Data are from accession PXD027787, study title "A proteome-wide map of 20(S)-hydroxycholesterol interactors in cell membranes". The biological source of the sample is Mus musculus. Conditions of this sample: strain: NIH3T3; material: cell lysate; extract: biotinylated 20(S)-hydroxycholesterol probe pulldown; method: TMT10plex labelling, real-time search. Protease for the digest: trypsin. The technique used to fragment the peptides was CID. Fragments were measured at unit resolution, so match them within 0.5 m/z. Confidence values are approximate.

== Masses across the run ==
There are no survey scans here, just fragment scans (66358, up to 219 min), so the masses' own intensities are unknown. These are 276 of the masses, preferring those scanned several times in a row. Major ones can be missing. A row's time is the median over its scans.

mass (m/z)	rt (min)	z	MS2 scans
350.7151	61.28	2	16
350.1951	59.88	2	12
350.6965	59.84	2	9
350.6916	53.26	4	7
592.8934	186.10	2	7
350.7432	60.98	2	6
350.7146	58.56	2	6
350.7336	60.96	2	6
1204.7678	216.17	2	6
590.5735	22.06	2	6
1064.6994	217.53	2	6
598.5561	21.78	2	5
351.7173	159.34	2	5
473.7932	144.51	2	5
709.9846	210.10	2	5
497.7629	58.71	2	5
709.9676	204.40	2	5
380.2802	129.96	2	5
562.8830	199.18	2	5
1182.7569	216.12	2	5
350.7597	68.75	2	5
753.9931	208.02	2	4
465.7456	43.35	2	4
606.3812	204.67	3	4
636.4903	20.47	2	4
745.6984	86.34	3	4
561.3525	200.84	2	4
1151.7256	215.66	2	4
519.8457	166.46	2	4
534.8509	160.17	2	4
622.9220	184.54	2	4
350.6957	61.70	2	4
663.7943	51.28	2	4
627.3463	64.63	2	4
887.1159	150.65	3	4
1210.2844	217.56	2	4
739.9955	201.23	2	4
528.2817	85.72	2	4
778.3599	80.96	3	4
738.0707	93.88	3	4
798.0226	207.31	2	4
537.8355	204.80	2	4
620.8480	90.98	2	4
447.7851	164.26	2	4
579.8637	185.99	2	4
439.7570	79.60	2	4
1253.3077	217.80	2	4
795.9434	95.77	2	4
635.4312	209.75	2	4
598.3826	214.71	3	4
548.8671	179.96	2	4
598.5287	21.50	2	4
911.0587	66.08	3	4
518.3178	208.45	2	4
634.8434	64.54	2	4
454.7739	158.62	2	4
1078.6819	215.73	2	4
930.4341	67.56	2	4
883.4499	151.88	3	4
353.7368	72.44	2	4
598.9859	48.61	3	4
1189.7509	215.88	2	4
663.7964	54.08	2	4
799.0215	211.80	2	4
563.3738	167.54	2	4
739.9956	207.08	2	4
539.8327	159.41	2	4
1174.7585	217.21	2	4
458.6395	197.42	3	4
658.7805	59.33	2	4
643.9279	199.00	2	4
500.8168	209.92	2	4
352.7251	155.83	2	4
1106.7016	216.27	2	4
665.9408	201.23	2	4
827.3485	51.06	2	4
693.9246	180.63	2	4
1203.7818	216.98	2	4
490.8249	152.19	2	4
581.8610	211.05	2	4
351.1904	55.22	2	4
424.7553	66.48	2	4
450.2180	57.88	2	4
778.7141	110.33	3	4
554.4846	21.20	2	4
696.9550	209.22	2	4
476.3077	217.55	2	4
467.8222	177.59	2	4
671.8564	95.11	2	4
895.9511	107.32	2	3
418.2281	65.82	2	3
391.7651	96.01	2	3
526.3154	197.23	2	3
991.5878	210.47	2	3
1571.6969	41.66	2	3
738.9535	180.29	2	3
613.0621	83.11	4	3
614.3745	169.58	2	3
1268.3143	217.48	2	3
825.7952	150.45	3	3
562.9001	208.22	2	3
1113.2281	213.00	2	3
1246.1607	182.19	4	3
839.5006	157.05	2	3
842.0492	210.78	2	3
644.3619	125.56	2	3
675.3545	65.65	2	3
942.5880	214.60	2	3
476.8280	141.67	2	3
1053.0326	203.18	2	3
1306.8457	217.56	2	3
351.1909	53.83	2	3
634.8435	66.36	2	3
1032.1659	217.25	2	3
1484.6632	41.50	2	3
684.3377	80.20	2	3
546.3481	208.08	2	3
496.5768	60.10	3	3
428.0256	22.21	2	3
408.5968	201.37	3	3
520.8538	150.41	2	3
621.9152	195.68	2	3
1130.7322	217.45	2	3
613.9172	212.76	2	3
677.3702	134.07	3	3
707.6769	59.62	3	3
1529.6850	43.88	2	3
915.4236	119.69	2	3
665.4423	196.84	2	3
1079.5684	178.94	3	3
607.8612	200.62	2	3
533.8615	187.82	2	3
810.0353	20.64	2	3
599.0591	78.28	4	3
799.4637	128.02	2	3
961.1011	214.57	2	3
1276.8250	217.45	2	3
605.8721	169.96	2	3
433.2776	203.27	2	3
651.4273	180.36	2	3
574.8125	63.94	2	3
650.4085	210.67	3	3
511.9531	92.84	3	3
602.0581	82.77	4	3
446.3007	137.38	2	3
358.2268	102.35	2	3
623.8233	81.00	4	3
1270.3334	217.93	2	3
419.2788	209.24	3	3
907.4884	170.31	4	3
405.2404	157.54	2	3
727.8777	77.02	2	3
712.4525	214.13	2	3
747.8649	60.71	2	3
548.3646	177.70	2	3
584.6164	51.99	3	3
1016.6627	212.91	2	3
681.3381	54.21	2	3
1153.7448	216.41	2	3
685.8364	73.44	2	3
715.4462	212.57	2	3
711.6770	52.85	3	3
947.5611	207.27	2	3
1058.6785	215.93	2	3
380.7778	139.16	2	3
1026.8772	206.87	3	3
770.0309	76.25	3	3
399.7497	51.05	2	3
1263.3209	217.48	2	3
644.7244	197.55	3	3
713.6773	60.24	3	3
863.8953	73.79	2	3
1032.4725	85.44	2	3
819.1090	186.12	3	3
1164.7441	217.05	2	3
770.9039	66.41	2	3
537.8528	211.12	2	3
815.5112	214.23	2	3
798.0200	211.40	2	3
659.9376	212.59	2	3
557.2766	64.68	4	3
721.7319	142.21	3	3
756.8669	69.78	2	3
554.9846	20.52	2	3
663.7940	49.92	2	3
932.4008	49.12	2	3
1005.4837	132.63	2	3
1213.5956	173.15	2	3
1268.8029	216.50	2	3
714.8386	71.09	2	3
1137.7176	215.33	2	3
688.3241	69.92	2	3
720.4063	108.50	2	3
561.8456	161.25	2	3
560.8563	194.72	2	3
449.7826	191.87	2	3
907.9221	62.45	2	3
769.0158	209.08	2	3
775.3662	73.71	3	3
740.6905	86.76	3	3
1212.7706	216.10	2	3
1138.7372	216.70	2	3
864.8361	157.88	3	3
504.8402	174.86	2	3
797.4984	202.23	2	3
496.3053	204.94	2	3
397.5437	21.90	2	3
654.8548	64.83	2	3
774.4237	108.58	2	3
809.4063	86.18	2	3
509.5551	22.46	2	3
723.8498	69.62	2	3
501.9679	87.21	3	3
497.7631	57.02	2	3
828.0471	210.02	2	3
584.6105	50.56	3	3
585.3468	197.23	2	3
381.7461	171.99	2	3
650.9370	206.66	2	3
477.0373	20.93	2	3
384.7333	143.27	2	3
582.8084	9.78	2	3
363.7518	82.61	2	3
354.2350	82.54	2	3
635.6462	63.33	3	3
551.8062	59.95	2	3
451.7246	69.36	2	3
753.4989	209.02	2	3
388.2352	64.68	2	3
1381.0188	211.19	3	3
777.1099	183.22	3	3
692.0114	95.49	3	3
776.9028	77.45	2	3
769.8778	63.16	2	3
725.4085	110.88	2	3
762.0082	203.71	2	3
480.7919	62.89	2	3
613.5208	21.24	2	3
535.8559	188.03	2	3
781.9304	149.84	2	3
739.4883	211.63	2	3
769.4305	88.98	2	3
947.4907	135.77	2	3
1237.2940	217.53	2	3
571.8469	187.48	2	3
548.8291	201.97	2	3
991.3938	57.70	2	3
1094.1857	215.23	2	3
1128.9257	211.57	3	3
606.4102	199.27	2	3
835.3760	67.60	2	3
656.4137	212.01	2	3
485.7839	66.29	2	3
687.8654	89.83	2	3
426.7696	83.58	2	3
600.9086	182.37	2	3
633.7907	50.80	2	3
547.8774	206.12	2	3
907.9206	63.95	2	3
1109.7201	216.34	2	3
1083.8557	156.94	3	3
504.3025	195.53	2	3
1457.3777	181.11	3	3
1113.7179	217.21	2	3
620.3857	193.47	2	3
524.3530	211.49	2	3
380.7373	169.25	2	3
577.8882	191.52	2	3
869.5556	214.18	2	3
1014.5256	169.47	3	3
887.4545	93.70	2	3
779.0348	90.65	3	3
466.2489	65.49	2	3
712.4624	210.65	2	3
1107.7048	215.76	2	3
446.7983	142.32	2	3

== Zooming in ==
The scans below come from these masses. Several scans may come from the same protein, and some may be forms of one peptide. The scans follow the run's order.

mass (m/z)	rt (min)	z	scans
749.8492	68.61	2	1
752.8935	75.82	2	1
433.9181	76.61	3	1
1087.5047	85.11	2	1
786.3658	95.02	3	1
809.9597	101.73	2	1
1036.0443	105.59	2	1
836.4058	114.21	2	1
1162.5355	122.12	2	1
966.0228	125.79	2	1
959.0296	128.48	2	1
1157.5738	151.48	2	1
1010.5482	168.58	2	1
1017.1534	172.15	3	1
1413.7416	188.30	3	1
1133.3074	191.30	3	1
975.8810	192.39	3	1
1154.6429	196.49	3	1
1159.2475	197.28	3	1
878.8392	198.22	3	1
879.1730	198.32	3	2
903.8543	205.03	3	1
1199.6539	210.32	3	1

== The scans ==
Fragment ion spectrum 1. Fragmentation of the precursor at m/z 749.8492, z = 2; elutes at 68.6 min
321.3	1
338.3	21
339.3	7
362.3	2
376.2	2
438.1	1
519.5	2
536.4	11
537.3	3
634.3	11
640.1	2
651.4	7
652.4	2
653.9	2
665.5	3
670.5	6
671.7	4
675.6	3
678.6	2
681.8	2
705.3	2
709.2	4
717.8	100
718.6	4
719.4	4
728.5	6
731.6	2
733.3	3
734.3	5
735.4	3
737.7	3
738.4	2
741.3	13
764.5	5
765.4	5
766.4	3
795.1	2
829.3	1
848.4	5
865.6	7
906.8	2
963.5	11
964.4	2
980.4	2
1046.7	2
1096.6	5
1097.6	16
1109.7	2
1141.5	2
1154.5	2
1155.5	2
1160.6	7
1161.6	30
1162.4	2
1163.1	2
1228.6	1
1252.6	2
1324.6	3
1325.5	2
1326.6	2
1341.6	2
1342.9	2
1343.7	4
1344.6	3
Assignments:
y2 536.4
y3 651.4
y6 980.4
b3 634.3
b4 733.3
b6 963.5
y2 isotope 537.3
y3 isotope 652.4
b6 isotope 964.4
Best hit: (+229.16)-C(+57.02)EDVDDC(+57.02)K(+229.16) (very strong)
Source protein: Thrombomodulin (Thbd, P15306)

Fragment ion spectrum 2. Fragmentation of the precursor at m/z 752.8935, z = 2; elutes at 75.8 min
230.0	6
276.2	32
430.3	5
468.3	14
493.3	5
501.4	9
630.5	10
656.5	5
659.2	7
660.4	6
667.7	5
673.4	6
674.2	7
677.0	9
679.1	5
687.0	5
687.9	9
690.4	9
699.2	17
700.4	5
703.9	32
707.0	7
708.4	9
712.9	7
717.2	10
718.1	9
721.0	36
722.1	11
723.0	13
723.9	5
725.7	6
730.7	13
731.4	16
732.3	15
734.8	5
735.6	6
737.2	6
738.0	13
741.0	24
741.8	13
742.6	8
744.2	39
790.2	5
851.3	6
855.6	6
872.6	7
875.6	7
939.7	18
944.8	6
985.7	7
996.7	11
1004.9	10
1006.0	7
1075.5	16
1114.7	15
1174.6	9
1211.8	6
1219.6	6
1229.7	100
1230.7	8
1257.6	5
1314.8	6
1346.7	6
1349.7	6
Assignments:
y2 276.2
y7 875.6
y9 1075.5
y10 1174.6
b2 430.3
b3 501.4
b4 630.5
b6 872.6
b7 985.7
b8 1114.7
b9 1229.7
b6-NH3 855.6
b9-H2O 1211.8
precursor-H2O²⁺ 744.2
b9 isotope 1230.7
Best hit: (+229.16)-TVAEQNLEDTR (very strong)
Source protein: Golgin subfamily A member 1 (Golga1, Q9CW79)

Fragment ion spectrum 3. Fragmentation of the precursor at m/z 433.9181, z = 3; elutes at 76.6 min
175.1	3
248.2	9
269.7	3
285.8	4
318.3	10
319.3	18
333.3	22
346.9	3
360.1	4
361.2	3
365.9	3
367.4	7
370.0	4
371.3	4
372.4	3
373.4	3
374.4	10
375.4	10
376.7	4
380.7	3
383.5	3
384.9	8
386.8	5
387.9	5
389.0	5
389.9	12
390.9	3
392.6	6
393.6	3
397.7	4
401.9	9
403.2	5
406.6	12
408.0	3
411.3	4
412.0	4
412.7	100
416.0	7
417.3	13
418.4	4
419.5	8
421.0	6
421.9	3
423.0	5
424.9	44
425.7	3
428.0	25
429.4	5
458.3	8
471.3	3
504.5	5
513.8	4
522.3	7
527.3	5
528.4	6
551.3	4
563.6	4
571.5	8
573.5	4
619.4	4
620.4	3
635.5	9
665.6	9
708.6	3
Assignments:
y1 175.1
y3 375.4
y4 522.3
y5 635.5
y5²⁺ 318.3
b3 528.4
b4 665.6
b4²⁺ 333.3
b5²⁺ 389.9
precursor-H2O³⁺ 428.0
Best hit: (+229.16)-LQGHLM(+15.99)TVR (very strong)
Source protein: Thrombomodulin (Thbd, P15306)

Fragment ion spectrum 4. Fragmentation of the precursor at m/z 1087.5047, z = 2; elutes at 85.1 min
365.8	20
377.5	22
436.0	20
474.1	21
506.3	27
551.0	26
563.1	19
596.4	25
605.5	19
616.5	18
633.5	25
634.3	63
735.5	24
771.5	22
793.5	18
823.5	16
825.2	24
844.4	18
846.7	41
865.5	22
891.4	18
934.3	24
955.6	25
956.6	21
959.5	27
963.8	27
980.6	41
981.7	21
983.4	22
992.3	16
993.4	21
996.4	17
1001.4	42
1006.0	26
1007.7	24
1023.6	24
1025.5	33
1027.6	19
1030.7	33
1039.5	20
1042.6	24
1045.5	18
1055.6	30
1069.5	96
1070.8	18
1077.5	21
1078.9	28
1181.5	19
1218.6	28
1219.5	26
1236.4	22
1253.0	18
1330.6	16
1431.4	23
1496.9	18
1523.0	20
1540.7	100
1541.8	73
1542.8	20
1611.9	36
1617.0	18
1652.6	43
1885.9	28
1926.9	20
Assignments:
y12 1218.6
y15 1540.7
b3 633.5
b6 955.6
b11 1496.9
b12 1611.9
b3-NH3 616.5
a3 605.5
y12 isotope 1219.5
y15 isotope 1541.8
Best hit: (+229.16)-FQQPPQPEGEEDASDGGR isolated at M+1 (weak)
Source protein: RNA cytosine C(5)-methyltransferase NSUN2 (Nsun2, Q1HFZ0), if the peptide is right

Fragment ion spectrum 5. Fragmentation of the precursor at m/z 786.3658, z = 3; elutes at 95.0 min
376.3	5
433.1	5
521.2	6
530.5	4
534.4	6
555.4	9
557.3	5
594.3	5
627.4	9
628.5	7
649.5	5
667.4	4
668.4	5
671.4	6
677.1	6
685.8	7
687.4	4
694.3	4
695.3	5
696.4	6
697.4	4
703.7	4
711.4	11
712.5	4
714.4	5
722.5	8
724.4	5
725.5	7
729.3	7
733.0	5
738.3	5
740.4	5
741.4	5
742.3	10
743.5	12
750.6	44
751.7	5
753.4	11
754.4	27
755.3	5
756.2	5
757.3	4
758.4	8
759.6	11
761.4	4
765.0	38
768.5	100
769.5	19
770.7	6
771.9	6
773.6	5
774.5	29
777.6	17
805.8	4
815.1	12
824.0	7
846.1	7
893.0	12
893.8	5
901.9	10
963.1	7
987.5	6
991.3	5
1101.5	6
Assignments:
y1 376.3
y3 534.4
y4 649.5
y5 750.6
y13²⁺ 759.6
y14²⁺ 824.0
y16²⁺ 901.9
b3 555.4
b5 711.4
b7 987.5
y14-H2O²⁺ 815.1
y16-H2O²⁺ 893.0
b4-H2O 594.3
b5 isotope 712.5
y5 isotope 751.7
Best hit: (+229.16)-SC(+47.98)SGVEFSTSGSSNTDTGK(+229.16) (strong)
Source protein: Non-selective voltage-gated ion channel VDAC2 (Vdac2, Q60930)

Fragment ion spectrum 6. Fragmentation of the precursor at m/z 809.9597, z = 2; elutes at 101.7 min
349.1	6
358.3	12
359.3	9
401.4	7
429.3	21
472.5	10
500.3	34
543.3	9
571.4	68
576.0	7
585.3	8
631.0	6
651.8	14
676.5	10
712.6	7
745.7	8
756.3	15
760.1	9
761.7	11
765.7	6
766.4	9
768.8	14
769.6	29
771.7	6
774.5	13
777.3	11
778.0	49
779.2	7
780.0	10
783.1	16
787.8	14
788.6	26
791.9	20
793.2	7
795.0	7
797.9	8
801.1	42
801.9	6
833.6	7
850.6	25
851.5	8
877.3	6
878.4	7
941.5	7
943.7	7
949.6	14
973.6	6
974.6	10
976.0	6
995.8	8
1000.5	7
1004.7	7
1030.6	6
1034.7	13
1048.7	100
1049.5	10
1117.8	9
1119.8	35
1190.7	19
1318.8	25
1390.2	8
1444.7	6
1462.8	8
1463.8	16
Assignments:
y5 585.3
y8 850.6
y10 1048.7
y11 1119.8
y12 1190.7
y14 1318.8
b2 358.3
b3 429.3
b4 500.3
b5 571.4
b7 769.6
b10 1034.7
y8-NH3 833.6
y10-H2O 1030.6
a3 401.4
a4 472.5
precursor-H2O²⁺ 801.1
y8 isotope 851.5
y10 isotope 1049.5
Best hit: (+229.16)-AGAAAPTPPAPELAR (very strong)
Source protein: Xyloside xylosyltransferase 1 (Xxylt1, Q3U4G3)

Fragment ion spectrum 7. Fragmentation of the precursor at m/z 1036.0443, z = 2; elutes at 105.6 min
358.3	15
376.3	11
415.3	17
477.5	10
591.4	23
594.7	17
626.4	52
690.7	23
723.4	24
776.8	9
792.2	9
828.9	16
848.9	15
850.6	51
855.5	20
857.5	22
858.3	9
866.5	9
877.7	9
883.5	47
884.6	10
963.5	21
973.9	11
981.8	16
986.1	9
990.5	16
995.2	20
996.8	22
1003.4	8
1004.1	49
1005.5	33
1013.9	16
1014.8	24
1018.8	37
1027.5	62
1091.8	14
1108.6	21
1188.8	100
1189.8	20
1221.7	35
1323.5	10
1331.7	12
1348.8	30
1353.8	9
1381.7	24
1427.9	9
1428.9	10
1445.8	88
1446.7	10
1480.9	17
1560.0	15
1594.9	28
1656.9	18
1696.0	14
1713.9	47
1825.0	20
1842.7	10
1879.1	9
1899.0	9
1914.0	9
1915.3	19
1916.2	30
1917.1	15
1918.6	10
Assignments:
y1 376.3
y2 477.5
y3 591.4
y4 690.7
y5 850.6
y7 1091.8
y8 1188.8
y9 1348.8
y10 1445.8
y11 1560.0
y12 1656.9
y12²⁺ 828.9
y13 1713.9
y13²⁺ 857.5
b1 358.3
b2 415.3
b4 626.4
b6 883.5
b8 1108.6
b9 1221.7
b10 1381.7
b11 1480.9
b12 1594.9
b13 1696.0
y9-NH3 1331.7
y10-H2O 1427.9
b6-NH3 866.5
a6 855.5
b5 or y10²⁺ 723.4
y6 or b7-NH3 963.5
precursor-H2O²⁺ 1027.5
b6 isotope 884.6
y8 isotope 1189.8
y10 isotope 1446.7
Best hit: (+229.16)-QGPNPC(+57.02)PQLC(+57.02)VNTK(+229.16) (very strong)
Source protein: Thrombomodulin (Thbd, P15306)

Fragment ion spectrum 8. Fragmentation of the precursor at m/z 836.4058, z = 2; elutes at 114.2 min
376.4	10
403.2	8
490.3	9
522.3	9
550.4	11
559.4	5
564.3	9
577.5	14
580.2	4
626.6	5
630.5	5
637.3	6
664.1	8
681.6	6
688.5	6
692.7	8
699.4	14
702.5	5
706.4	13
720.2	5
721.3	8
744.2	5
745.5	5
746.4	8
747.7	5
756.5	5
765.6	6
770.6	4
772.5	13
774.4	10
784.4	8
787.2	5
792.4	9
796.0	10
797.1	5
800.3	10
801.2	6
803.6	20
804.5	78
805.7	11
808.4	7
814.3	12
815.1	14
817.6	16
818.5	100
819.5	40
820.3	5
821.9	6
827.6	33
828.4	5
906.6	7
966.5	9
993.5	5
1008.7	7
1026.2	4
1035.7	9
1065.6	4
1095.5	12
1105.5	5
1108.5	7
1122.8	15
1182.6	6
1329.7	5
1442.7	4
Assignments:
y4 550.4
b5 746.4
b7 1008.7
b8 1122.8
y8-NH3 966.5
b3-NH3 559.4
b8-NH3 1105.5
precursor-H2O²⁺ 827.6
Best hit: (+229.16)-TMNLGDFNDIM(+15.99)R (weak)
Source protein: Trinucleotide repeat-containing gene 6B protein (Tnrc6b, Q8BKI2), if the peptide is right

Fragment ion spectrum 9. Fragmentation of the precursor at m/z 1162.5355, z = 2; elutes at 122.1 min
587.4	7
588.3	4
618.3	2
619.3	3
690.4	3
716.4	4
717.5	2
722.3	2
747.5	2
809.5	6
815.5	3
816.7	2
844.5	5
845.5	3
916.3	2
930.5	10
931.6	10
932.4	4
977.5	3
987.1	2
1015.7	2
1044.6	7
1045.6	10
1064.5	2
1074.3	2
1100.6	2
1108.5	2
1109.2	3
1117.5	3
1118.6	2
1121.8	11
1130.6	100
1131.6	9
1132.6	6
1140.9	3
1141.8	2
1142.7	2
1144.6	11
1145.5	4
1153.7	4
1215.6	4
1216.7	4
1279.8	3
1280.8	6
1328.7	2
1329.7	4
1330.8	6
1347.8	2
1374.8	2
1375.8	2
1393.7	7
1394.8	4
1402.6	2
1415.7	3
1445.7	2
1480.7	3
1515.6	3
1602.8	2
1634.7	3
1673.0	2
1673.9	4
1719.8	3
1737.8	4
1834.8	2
Assignments:
y4 618.3
y5 747.5
y6 844.5
y8 1044.6
y11 1393.7
b3 587.4
b4 716.4
b5 815.5
b6 930.5
b9 1279.8
y14-NH3 1719.8
b10-H2O 1374.8
b3 isotope 588.3
b4 isotope 717.5
y6 isotope 845.5
b10-H2O isotope 1375.8
y11 isotope 1394.8
Best hit: (+229.16)-ELDEVDM(+15.99)SDLSPEEQWR isolated at M+1 (very strong)
Source protein: E3 ubiquitin ligase Rnf121 (Rnf121, Q8R1Z9)

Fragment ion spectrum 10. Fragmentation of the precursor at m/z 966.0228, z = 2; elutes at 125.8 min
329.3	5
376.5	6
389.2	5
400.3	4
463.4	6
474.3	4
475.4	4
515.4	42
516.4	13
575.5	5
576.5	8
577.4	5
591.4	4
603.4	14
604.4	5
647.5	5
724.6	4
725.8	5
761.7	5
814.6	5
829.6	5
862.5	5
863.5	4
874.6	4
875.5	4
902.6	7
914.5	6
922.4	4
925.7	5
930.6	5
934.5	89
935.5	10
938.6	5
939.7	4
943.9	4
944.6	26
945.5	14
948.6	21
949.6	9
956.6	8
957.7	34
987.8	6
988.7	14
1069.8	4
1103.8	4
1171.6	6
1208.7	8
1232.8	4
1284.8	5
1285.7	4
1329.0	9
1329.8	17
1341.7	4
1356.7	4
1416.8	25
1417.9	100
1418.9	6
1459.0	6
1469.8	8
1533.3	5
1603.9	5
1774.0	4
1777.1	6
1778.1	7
Assignments:
y1 376.5
y2 463.4
y3 576.5
y4 647.5
y6 874.6
y7 987.8
y10 1329.0
b2 474.3
b3 603.4
b5 829.6
b6 944.6
b8 1171.6
b9 1284.8
a3 575.5
b3 isotope 604.4
b6 isotope 945.5
b9 isotope 1285.7
Best hit: (+229.16)-DEEPEDINIAISK(+229.16) (very strong)
Source protein: Keratinocyte-associated transmembrane protein 2 (Kct2, Q8K201) (or a close relative)

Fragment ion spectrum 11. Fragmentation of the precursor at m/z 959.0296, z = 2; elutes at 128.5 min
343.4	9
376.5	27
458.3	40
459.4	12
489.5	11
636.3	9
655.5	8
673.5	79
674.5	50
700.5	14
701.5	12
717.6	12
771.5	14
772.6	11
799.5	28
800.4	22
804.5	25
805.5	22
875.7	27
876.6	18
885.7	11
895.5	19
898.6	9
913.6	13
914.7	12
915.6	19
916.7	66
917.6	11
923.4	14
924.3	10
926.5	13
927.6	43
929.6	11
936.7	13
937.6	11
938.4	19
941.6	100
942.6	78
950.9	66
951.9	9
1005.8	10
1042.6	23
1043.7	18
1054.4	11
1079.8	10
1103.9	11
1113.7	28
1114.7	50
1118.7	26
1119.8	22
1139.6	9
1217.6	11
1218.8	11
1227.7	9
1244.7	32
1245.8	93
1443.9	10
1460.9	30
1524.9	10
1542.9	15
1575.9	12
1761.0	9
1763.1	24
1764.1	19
Assignments:
y1 376.5
y2 489.5
y4 673.5
y5 804.5
y6 875.7
y8 1118.7
y9 1217.6
b1 343.4
b2 458.3
b4 700.5
b5 799.5
b6 913.6
b7 1042.6
b8 1113.7
b9 1244.7
y4-H2O 655.5
b6-H2O 895.5
b9-NH3 1227.7
b12-NH3 1524.9
a5 771.5
b2 isotope 459.4
y6 isotope 876.6
b7 isotope 1043.7
y8 isotope 1119.8
Best hit: (+229.16)-LDQNVNEAMPSLK(+229.16) (very strong)
Source protein: Keratinocyte-associated transmembrane protein 2 (Kct2, Q8K201) (or a close relative)

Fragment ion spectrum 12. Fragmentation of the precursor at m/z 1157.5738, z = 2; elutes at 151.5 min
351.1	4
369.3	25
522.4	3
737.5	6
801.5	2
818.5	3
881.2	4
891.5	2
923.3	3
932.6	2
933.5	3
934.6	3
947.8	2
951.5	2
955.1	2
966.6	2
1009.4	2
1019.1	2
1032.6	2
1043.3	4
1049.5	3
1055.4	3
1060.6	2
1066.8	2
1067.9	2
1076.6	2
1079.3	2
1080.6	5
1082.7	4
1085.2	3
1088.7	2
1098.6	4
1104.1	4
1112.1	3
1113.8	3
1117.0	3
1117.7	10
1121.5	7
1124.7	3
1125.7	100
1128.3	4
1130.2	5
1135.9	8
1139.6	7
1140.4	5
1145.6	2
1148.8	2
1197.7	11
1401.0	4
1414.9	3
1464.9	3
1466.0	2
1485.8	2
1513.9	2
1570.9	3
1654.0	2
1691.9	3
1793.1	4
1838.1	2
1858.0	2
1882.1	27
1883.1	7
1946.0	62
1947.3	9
Assignments:
y3 369.3
y7 801.5
y9 1060.6
y10 1117.7
y13 1464.9
y15 1691.9
y16 1793.1
b2 522.4
b4 737.5
b6 951.5
b7 1098.6
b8 1197.7
b10 1414.9
b11 1513.9
b12 1570.9
b15 1946.0
b6-H2O 933.5
b6-NH3 934.6
b7-H2O 1080.6
a11 1485.8
precursor-H2O²⁺ 1148.8
y13 isotope 1466.0
Best hit: (+229.16)-YETNLTFVGC(+57.02)VGM(+15.99)LDPPR (very strong)
Source protein: Sarcoplasmic/endoplasmic reticulum calcium ATPase 2 (Atp2a2, O55143)

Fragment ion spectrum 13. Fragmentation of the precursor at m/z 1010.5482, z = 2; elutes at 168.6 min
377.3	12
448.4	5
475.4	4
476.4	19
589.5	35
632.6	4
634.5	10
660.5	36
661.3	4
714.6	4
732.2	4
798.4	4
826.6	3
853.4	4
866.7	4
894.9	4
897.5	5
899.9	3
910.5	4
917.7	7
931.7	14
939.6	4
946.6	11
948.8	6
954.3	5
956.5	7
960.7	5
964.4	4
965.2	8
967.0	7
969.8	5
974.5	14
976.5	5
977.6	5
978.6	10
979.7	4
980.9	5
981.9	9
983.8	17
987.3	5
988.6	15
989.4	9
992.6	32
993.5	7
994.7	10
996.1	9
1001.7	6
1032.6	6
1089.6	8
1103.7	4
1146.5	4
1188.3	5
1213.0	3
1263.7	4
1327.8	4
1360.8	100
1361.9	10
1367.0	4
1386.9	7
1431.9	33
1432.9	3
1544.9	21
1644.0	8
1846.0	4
Assignments:
y5 634.5
y8 931.7
y9 1032.6
y10 1103.7
y11 1263.7
y12 1360.8
y13 1431.9
y14 1544.9
y15 1644.0
b1 377.3
b2 476.4
b3 589.5
b4 660.5
b6 917.7
b7 988.6
b8 1089.6
b11 1386.9
b15 1846.0
a2 448.4
a7 960.7
precursor-H2O²⁺ 1001.7
b4 isotope 661.3
y12 isotope 1361.9
y13 isotope 1432.9
Best hit: (+229.16)-FVLAPC(+57.02)ATPAEAFIQR (very strong)
Source protein: Protein arginine methyltransferase NDUFAF7, mitochondrial (Ndufaf7, Q9CWG8)

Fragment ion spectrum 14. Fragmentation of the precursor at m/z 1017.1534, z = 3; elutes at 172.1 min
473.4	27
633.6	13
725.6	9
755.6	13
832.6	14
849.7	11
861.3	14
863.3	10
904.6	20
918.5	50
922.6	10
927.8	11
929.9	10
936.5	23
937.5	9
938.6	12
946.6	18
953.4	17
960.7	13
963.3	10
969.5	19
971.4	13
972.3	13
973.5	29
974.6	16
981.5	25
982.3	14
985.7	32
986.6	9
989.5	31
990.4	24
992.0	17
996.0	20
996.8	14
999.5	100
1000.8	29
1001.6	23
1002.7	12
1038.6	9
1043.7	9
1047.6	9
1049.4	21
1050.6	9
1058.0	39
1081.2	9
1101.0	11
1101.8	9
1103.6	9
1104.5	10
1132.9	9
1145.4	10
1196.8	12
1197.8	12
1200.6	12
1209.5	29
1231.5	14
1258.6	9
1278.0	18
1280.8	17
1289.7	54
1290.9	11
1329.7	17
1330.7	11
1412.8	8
Assignments:
y2 473.4
y3 633.6
y6 936.5
y8 1196.8
y12²⁺ 832.6
y13²⁺ 861.3
y15²⁺ 953.4
y16²⁺ 981.5
b10 1145.4
b11 1258.6
b12 1329.7
b16²⁺ 863.3
b17²⁺ 927.8
b19²⁺ 1058.0
b20²⁺ 1101.0
b22²⁺ 1209.5
b17-H2O²⁺ or y6-H2O 918.5
y6 isotope 937.5
b12 isotope 1330.7
Best hit: AIHM(+15.99)ALDC(+57.02)C(+57.02)GIAGPLEQFISDTC(+57.02)PK(+229.16) (very strong)
Source protein: CD9 antigen (Cd9, P40240)

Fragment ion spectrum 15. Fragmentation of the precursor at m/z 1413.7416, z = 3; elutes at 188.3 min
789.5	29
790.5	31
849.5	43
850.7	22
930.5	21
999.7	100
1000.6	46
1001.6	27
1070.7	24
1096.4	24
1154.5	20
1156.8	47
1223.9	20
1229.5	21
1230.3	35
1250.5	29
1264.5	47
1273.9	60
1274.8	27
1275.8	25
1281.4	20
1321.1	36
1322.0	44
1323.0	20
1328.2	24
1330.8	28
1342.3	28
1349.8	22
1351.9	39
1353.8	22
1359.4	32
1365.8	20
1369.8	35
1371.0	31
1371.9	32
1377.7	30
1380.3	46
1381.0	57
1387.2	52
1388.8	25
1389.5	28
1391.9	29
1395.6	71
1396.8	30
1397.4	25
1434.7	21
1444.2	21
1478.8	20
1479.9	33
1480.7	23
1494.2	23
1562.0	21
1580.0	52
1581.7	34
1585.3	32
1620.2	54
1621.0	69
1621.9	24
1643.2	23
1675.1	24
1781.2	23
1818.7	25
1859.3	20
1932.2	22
Assignments:
y5 789.5
y7 999.7
y8 1070.7
y12 1478.8
y13 1580.0
y13²⁺ 790.5
b5 849.5
b8 1434.7
b20²⁺ 1380.3
b25²⁺ 1620.2
y13-H2O 1562.0
y14-H2O 1675.1
b18-H2O²⁺ 1264.5
b5 isotope 850.7
y7 isotope 1000.6
Best hit: (+229.16)-MFILDK(+229.16)VEGDTC(+57.02)SLNEFSITGSTYAPIGEVQK(+229.16) isolated at M+2 (strong); alternatively (+229.16)-MFILDK(+229.16)VEGDTC(+57.02)SLN(+0.98)EFSITGSTYAPIGEVQK(+229.16) isolated at M+1 (very weak)
Source protein: Sarcoplasmic/endoplasmic reticulum calcium ATPase 2 (Atp2a2, O55143)

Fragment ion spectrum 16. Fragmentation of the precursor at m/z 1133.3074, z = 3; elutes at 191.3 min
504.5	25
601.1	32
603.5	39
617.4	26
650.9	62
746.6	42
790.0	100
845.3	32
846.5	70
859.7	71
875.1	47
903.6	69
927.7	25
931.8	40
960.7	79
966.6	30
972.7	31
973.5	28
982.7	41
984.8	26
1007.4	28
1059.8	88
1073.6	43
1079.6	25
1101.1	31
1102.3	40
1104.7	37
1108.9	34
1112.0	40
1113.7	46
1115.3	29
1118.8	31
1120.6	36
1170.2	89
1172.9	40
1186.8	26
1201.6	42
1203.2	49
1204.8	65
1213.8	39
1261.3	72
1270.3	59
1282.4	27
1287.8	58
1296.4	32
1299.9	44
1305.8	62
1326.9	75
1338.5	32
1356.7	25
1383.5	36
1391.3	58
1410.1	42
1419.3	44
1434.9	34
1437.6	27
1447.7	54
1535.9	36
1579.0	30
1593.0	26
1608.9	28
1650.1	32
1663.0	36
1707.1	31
Assignments:
y2 504.5
y3 617.4
y4 746.6
y5 859.7
y6 972.7
y7 1059.8
y8 1172.9
y9 1287.8
y10 1434.9
y11 1535.9
y12 1593.0
y13 1650.1
y14 1707.1
y22²⁺ 1419.3
b10 1579.0
b10²⁺ 790.0
b12²⁺ 875.1
b13²⁺ 903.6
b15²⁺ 982.7
b17²⁺ 1113.7
b18²⁺ 1170.2
b19²⁺ 1213.8
b20²⁺ 1270.3
b21²⁺ 1326.9
b22²⁺ 1391.3
b23²⁺ 1447.7
Best hit: (+229.16)-SEDK(+229.16)VIAVYDLGGGTFDISILEIQK(+229.16) (very strong)
Source protein: Stress-70 protein, mitochondrial (Hspa9, P38647)

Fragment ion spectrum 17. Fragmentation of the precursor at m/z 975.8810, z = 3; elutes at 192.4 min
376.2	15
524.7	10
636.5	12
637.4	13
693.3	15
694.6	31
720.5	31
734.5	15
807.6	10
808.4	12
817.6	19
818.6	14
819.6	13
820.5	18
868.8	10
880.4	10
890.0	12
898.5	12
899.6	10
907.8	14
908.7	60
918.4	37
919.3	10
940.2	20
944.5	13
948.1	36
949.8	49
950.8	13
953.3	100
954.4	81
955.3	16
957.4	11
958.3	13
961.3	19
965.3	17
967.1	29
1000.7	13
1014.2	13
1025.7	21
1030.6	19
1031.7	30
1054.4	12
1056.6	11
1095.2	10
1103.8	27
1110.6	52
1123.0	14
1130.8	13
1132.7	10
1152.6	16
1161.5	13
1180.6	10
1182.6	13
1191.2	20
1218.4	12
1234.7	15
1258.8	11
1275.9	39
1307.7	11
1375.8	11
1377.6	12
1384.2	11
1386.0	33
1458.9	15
Assignments:
y1 376.2
y7 1110.6
y11²⁺ 898.5
y12²⁺ 948.1
y14²⁺ 1054.4
y15²⁺ 1103.8
y17²⁺ 1234.7
b4 720.5
b6 918.4
b7 1031.7
b8 1130.8
b9 1258.8
b11 1458.9
b12²⁺ 908.7
b13²⁺ 957.4
b14²⁺ 1014.2
b17²⁺ 1218.4
b18²⁺ 1275.9
y4-H2O or y8²⁺ 734.5
y16²⁺ or b16²⁺ 1161.5
b6 isotope 919.3
Best hit: (+229.16)-DLFDVVIVQAEK(+229.16)PNFFNDK(+229.16) (very strong)
Source protein: 5'-nucleotidase domain-containing protein 3 (Nt5dc3, Q3UHB1)

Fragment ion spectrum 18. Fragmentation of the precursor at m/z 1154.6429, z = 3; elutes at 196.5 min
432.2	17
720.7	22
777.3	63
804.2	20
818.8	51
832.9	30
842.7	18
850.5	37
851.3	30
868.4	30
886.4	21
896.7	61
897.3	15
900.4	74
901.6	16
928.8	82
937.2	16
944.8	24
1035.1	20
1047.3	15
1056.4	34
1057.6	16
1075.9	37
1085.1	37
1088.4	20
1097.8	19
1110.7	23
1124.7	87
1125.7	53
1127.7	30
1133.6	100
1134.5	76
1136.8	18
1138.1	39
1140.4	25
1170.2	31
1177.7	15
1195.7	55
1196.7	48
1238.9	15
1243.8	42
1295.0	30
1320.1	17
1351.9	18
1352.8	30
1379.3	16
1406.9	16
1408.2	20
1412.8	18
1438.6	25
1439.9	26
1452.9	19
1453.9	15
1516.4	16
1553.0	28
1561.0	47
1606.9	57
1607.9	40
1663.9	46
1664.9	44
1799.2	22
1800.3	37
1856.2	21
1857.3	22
Assignments:
y3 432.2
y9 1124.7
y10 1195.7
y12 1351.9
y13 1452.9
y15 1606.9
y15²⁺ 804.2
y16 1663.9
y16²⁺ 832.9
y25²⁺ 1438.6
b4 944.8
b7 1243.8
b9 1439.9
b9²⁺ 720.7
b10 1553.0
b10²⁺ 777.3
b11²⁺ 850.5
b12 1799.2
b12²⁺ 900.4
b13 1856.2
b13²⁺ 928.8
b16²⁺ 1056.4
b17²⁺ 1085.1
b19²⁺ 1170.2
y10-H2O 1177.7
b16-H2O²⁺ 1047.3
b17-H2O²⁺ 1075.9
y9 isotope 1125.7
y10 isotope 1196.7
y13 isotope 1453.9
y15 isotope 1607.9
y16 isotope 1664.9
b13 isotope 1857.3
Best hit: (+229.16)-LPFK(+229.16)PTTPVIM(+15.99)VGPGTGVAPFMGFIQER (very strong)
Source protein: NADPH--cytochrome P450 reductase (Por, P37040)

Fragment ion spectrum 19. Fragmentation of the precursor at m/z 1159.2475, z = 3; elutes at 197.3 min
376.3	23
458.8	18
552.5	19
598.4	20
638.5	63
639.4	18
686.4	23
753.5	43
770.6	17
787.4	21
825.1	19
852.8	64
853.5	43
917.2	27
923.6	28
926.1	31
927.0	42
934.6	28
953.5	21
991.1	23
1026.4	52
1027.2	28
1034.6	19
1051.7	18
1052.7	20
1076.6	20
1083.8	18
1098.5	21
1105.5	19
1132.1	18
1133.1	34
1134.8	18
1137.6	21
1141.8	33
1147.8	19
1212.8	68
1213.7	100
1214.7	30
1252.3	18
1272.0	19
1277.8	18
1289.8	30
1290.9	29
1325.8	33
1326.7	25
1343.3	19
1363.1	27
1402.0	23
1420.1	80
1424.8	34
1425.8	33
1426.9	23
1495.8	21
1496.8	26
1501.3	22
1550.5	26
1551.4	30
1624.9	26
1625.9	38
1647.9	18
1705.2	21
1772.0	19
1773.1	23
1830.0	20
Assignments:
y1 376.3
y3 638.5
y4 753.5
y6 923.6
y7 1051.7
y9 1289.8
y13²⁺ 852.8
y14²⁺ 926.1
y16²⁺ 1026.4
y18²⁺ 1132.1
b4 686.4
b5 787.4
b6 934.6
b9 1325.8
b10 1424.8
b11 1495.8
b12 1624.9
b13 1772.0
b19²⁺ 1212.8
b25²⁺ 1550.5
y7-NH3 1034.6
y14-H2O²⁺ 917.2
y3 isotope 639.4
y9 isotope 1290.9
b9 isotope 1326.7
b10 isotope 1425.8
b13 isotope 1773.1
Best hit: (+229.16)-DVQNTFYDIVAEFGPMEHTQAVDYVK(+229.16) isolated at M+1 (moderate)
Source protein: NADPH--cytochrome P450 reductase (Por, P37040), if the peptide is right

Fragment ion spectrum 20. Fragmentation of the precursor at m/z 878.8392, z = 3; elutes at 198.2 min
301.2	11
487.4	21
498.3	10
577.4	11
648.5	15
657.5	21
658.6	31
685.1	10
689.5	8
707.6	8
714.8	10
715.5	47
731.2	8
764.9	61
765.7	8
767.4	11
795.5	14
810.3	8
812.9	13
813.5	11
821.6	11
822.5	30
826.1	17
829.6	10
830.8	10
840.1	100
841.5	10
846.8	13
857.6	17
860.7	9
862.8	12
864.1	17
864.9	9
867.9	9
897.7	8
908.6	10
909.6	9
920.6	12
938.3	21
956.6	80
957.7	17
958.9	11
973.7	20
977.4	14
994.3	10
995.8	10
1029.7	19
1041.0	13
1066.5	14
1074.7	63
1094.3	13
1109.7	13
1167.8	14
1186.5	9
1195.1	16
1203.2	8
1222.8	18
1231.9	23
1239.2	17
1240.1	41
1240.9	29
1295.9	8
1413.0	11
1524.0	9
Assignments:
y4 487.4
y6 689.5
y9 956.6
y11 1413.0
y14²⁺ 864.1
y15²⁺ 920.6
y16²⁺ 994.3
y17²⁺ 1029.7
y18²⁺ 1094.3
y19²⁺ 1167.8
b1 301.2
b3 577.4
b4 648.5
b5 795.5
b6 908.6
b7 995.8
b8 1109.7
b9 1222.8
b11²⁺ 840.1
b13²⁺ 938.3
b14²⁺ 973.7
b16²⁺ 1074.7
b18²⁺ 1195.1
y8-H2O 841.5
b18-H2O²⁺ 1186.5
y9 isotope 957.7
Best hit: (+229.16)-AFEAFLSNIVK(+229.16)PVASDIQAR (very strong)
Source protein: Fibronectin type-III domain-containing protein 3A (Fndc3a, Q8BX90)

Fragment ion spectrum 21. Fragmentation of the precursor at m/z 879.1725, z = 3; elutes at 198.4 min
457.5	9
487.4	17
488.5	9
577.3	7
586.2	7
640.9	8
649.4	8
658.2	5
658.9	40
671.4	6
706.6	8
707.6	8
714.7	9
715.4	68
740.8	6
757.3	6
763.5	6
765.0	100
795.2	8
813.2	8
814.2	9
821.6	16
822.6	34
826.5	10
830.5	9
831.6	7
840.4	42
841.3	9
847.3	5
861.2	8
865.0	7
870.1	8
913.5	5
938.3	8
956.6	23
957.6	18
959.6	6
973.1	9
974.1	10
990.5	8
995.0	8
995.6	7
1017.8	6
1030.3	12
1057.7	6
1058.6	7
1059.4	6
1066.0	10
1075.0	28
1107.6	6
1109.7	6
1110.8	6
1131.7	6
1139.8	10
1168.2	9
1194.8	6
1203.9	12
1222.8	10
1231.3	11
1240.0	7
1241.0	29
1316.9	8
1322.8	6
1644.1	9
Compared with scan 20, the neutral mass is about 1.00 Da heavier. The peaks in common include that scan's b5, b7, b11²⁺, b14²⁺, b16²⁺, y4, y9 and y19²⁺.
Assignments:
y4 487.4
y9 956.6
y12²⁺ 763.5
y16²⁺ 995.0
y17²⁺ 1030.3
y19²⁺ 1168.2
b3 577.3
b5 795.2
b7 995.6
b10 1322.8
b11²⁺ 840.4
b14²⁺ 974.1
b15²⁺ 1017.8
b16²⁺ 1075.0
b17²⁺ 1131.7
b19²⁺ 1231.3
y6-H2O 671.4
b13²⁺ or y9-H2O 938.3
Best hit: (+229.16)-AFEAFLSN(+0.98)IVK(+229.16)PVASDIQAR (moderate); alternatively (+229.16)-AFEAFLSNIVK(+229.16)PVASDIQAR isolated at M+1 (very weak)
Source protein: Fibronectin type-III domain-containing protein 3A (Fndc3a, Q8BX90)

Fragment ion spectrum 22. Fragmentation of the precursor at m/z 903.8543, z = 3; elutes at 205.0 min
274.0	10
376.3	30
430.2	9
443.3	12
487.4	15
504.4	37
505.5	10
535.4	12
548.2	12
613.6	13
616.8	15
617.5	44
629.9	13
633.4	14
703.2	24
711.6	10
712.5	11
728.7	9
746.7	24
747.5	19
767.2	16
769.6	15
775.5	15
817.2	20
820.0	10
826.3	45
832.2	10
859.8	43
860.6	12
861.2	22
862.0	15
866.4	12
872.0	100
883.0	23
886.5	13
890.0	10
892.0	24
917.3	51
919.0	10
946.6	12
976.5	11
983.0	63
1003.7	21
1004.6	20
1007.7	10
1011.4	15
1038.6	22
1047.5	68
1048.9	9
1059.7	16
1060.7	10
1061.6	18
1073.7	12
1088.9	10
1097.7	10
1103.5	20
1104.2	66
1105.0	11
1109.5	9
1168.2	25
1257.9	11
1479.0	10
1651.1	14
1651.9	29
Against scan 16, the neutral mass is about 688.36 Da lighter. Shared peaks include that scan's y2, y3, y4, y5 and y7. Moved by the same mass, divided by the ion's charge: that scan's b17²⁺ to 769.6 (b13²⁺ here), b18²⁺ to 826.3 (b14²⁺ here), b21²⁺ to 983.0 (b17²⁺ here), b22²⁺ to 1047.5 (b18²⁺ here).
Assignments:
y1 376.3
y2 504.4
y3 617.5
y4 746.7
y5 859.8
y7 1059.7
b5 775.5
b7 1003.7
b13²⁺ 769.6
b14 1651.1
b14²⁺ 826.3
b17²⁺ 983.0
b18²⁺ 1047.5
b11-H2O 1257.9
b12-H2O²⁺ 703.2
b16-H2O²⁺ 917.3
y2 isotope 505.5
Best hit: (+229.16)-VIAVYDLGGGTFDISILEIQK(+229.16) (very strong)
Source protein: Stress-70 protein, mitochondrial (Hspa9, P38647)

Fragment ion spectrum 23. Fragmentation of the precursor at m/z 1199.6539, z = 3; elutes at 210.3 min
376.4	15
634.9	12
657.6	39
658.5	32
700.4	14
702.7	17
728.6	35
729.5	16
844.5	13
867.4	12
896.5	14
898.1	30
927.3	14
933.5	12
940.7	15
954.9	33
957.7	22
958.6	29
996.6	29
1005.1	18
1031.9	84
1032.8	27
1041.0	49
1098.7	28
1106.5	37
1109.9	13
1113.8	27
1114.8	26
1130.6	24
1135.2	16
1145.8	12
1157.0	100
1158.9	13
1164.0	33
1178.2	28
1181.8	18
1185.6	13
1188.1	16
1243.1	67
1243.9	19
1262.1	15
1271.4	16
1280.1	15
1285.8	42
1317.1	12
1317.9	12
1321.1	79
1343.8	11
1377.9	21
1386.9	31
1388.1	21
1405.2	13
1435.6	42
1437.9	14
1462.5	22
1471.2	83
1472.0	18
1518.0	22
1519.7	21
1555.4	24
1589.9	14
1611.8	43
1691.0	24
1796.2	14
Assignments:
y1 376.4
y4 657.6
y5 728.6
y7 957.7
y9 1113.8
y11 1285.8
y12 1386.9
y13 1518.0
b7 1317.1
b8²⁺ 702.7
b11²⁺ 898.1
b12²⁺ 954.9
b13²⁺ 1005.1
b14²⁺ 1041.0
b15²⁺ 1106.5
b16²⁺ 1157.0
b17²⁺ 1185.6
b18²⁺ 1243.1
b19²⁺ 1271.4
b20²⁺ 1321.1
b21²⁺ 1377.9
b22²⁺ 1435.6
b23²⁺ 1471.2
b24²⁺ 1519.7
b26²⁺ 1611.8
y7-NH3 940.7
b14-H2O²⁺ 1031.9
y5 isotope 729.5
y12 isotope 1388.1
Best hit: (+229.16)-K(+229.16)IVEFLQSFDEITAMTGDGVNDAPALK(+229.16) (very strong)
Source protein: Sarcoplasmic/endoplasmic reticulum calcium ATPase 2 (Atp2a2, O55143)

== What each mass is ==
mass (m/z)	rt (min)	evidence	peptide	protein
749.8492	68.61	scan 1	(+229.16)-C(+57.02)EDVDDC(+57.02)K(+229.16)	Thbd
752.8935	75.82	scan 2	(+229.16)-TVAEQNLEDTR	Golga1
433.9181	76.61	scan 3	(+229.16)-LQGHLM(+15.99)TVR	Thbd
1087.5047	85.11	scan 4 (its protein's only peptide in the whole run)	(+229.16)-FQQPPQPEGEEDASDGGR isolated at M+1 (uncertain)	Nsun2, if the peptide is right (rests on one peptide)
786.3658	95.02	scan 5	(+229.16)-SC(+47.98)SGVEFSTSGSSNTDTGK(+229.16)	Vdac2
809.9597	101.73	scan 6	(+229.16)-AGAAAPTPPAPELAR	Xxylt1
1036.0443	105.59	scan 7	(+229.16)-QGPNPC(+57.02)PQLC(+57.02)VNTK(+229.16)	Thbd
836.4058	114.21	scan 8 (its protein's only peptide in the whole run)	(+229.16)-TMNLGDFNDIM(+15.99)R (uncertain)	Tnrc6b, if the peptide is right (rests on one peptide)
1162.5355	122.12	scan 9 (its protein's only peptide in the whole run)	(+229.16)-ELDEVDM(+15.99)SDLSPEEQWR isolated at M+1	Rnf121 (rests on one peptide)
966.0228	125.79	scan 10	(+229.16)-DEEPEDINIAISK(+229.16)	Kct2 (or a close relative)
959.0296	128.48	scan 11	(+229.16)-LDQNVNEAMPSLK(+229.16)	Kct2 (or a close relative)
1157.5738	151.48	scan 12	(+229.16)-YETNLTFVGC(+57.02)VGM(+15.99)LDPPR	Atp2a2
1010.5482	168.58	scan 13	(+229.16)-FVLAPC(+57.02)ATPAEAFIQR	Ndufaf7
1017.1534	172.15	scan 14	AIHM(+15.99)ALDC(+57.02)C(+57.02)GIAGPLEQFISDTC(+57.02)PK(+229.16)	Cd9
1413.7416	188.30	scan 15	(+229.16)-MFILDK(+229.16)VEGDTC(+57.02)SLNEFSITGSTYAPIGEVQK(+229.16) isolated at M+2	Atp2a2
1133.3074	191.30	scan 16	(+229.16)-SEDK(+229.16)VIAVYDLGGGTFDISILEIQK(+229.16)	Hspa9
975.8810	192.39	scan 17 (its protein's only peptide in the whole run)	(+229.16)-DLFDVVIVQAEK(+229.16)PNFFNDK(+229.16)	Nt5dc3 (rests on one peptide)
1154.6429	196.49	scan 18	(+229.16)-LPFK(+229.16)PTTPVIM(+15.99)VGPGTGVAPFMGFIQER	Por
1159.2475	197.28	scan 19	(+229.16)-DVQNTFYDIVAEFGPMEHTQAVDYVK(+229.16) isolated at M+1 (uncertain)	Por, if the peptide is right
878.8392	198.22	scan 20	(+229.16)-AFEAFLSNIVK(+229.16)PVASDIQAR	Fndc3a
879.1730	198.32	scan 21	(+229.16)-AFEAFLSN(+0.98)IVK(+229.16)PVASDIQAR (uncertain)	Fndc3a
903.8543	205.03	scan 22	(+229.16)-VIAVYDLGGGTFDISILEIQK(+229.16)	Hspa9
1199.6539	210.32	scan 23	(+229.16)-K(+229.16)IVEFLQSFDEITAMTGDGVNDAPALK(+229.16)	Atp2a2

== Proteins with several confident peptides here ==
- Scans 1, 3 and 7: 3 peptides of Thrombomodulin (Thbd, P15306). These scans cover residues 55-63 and 322-343 of its 577 residues.
- Scans 10 and 11: 2 peptides of Keratinocyte-associated transmembrane protein 2 (Kct2, Q8K201). These scans cover residues 154-166 and 240-252 of its 259 residues.
- Scans 12, 15 and 23: 3 peptides of Sarcoplasmic/endoplasmic reticulum calcium ATPase 2 (Atp2a2, O55143). These scans cover residues 366-397, 586-603 and 685-711 of its 1044 residues.
- Scans 16 and 22: 2 peptides of Stress-70 protein, mitochondrial (Hspa9, P38647). These scans cover residues 235-259 of its 679 residues.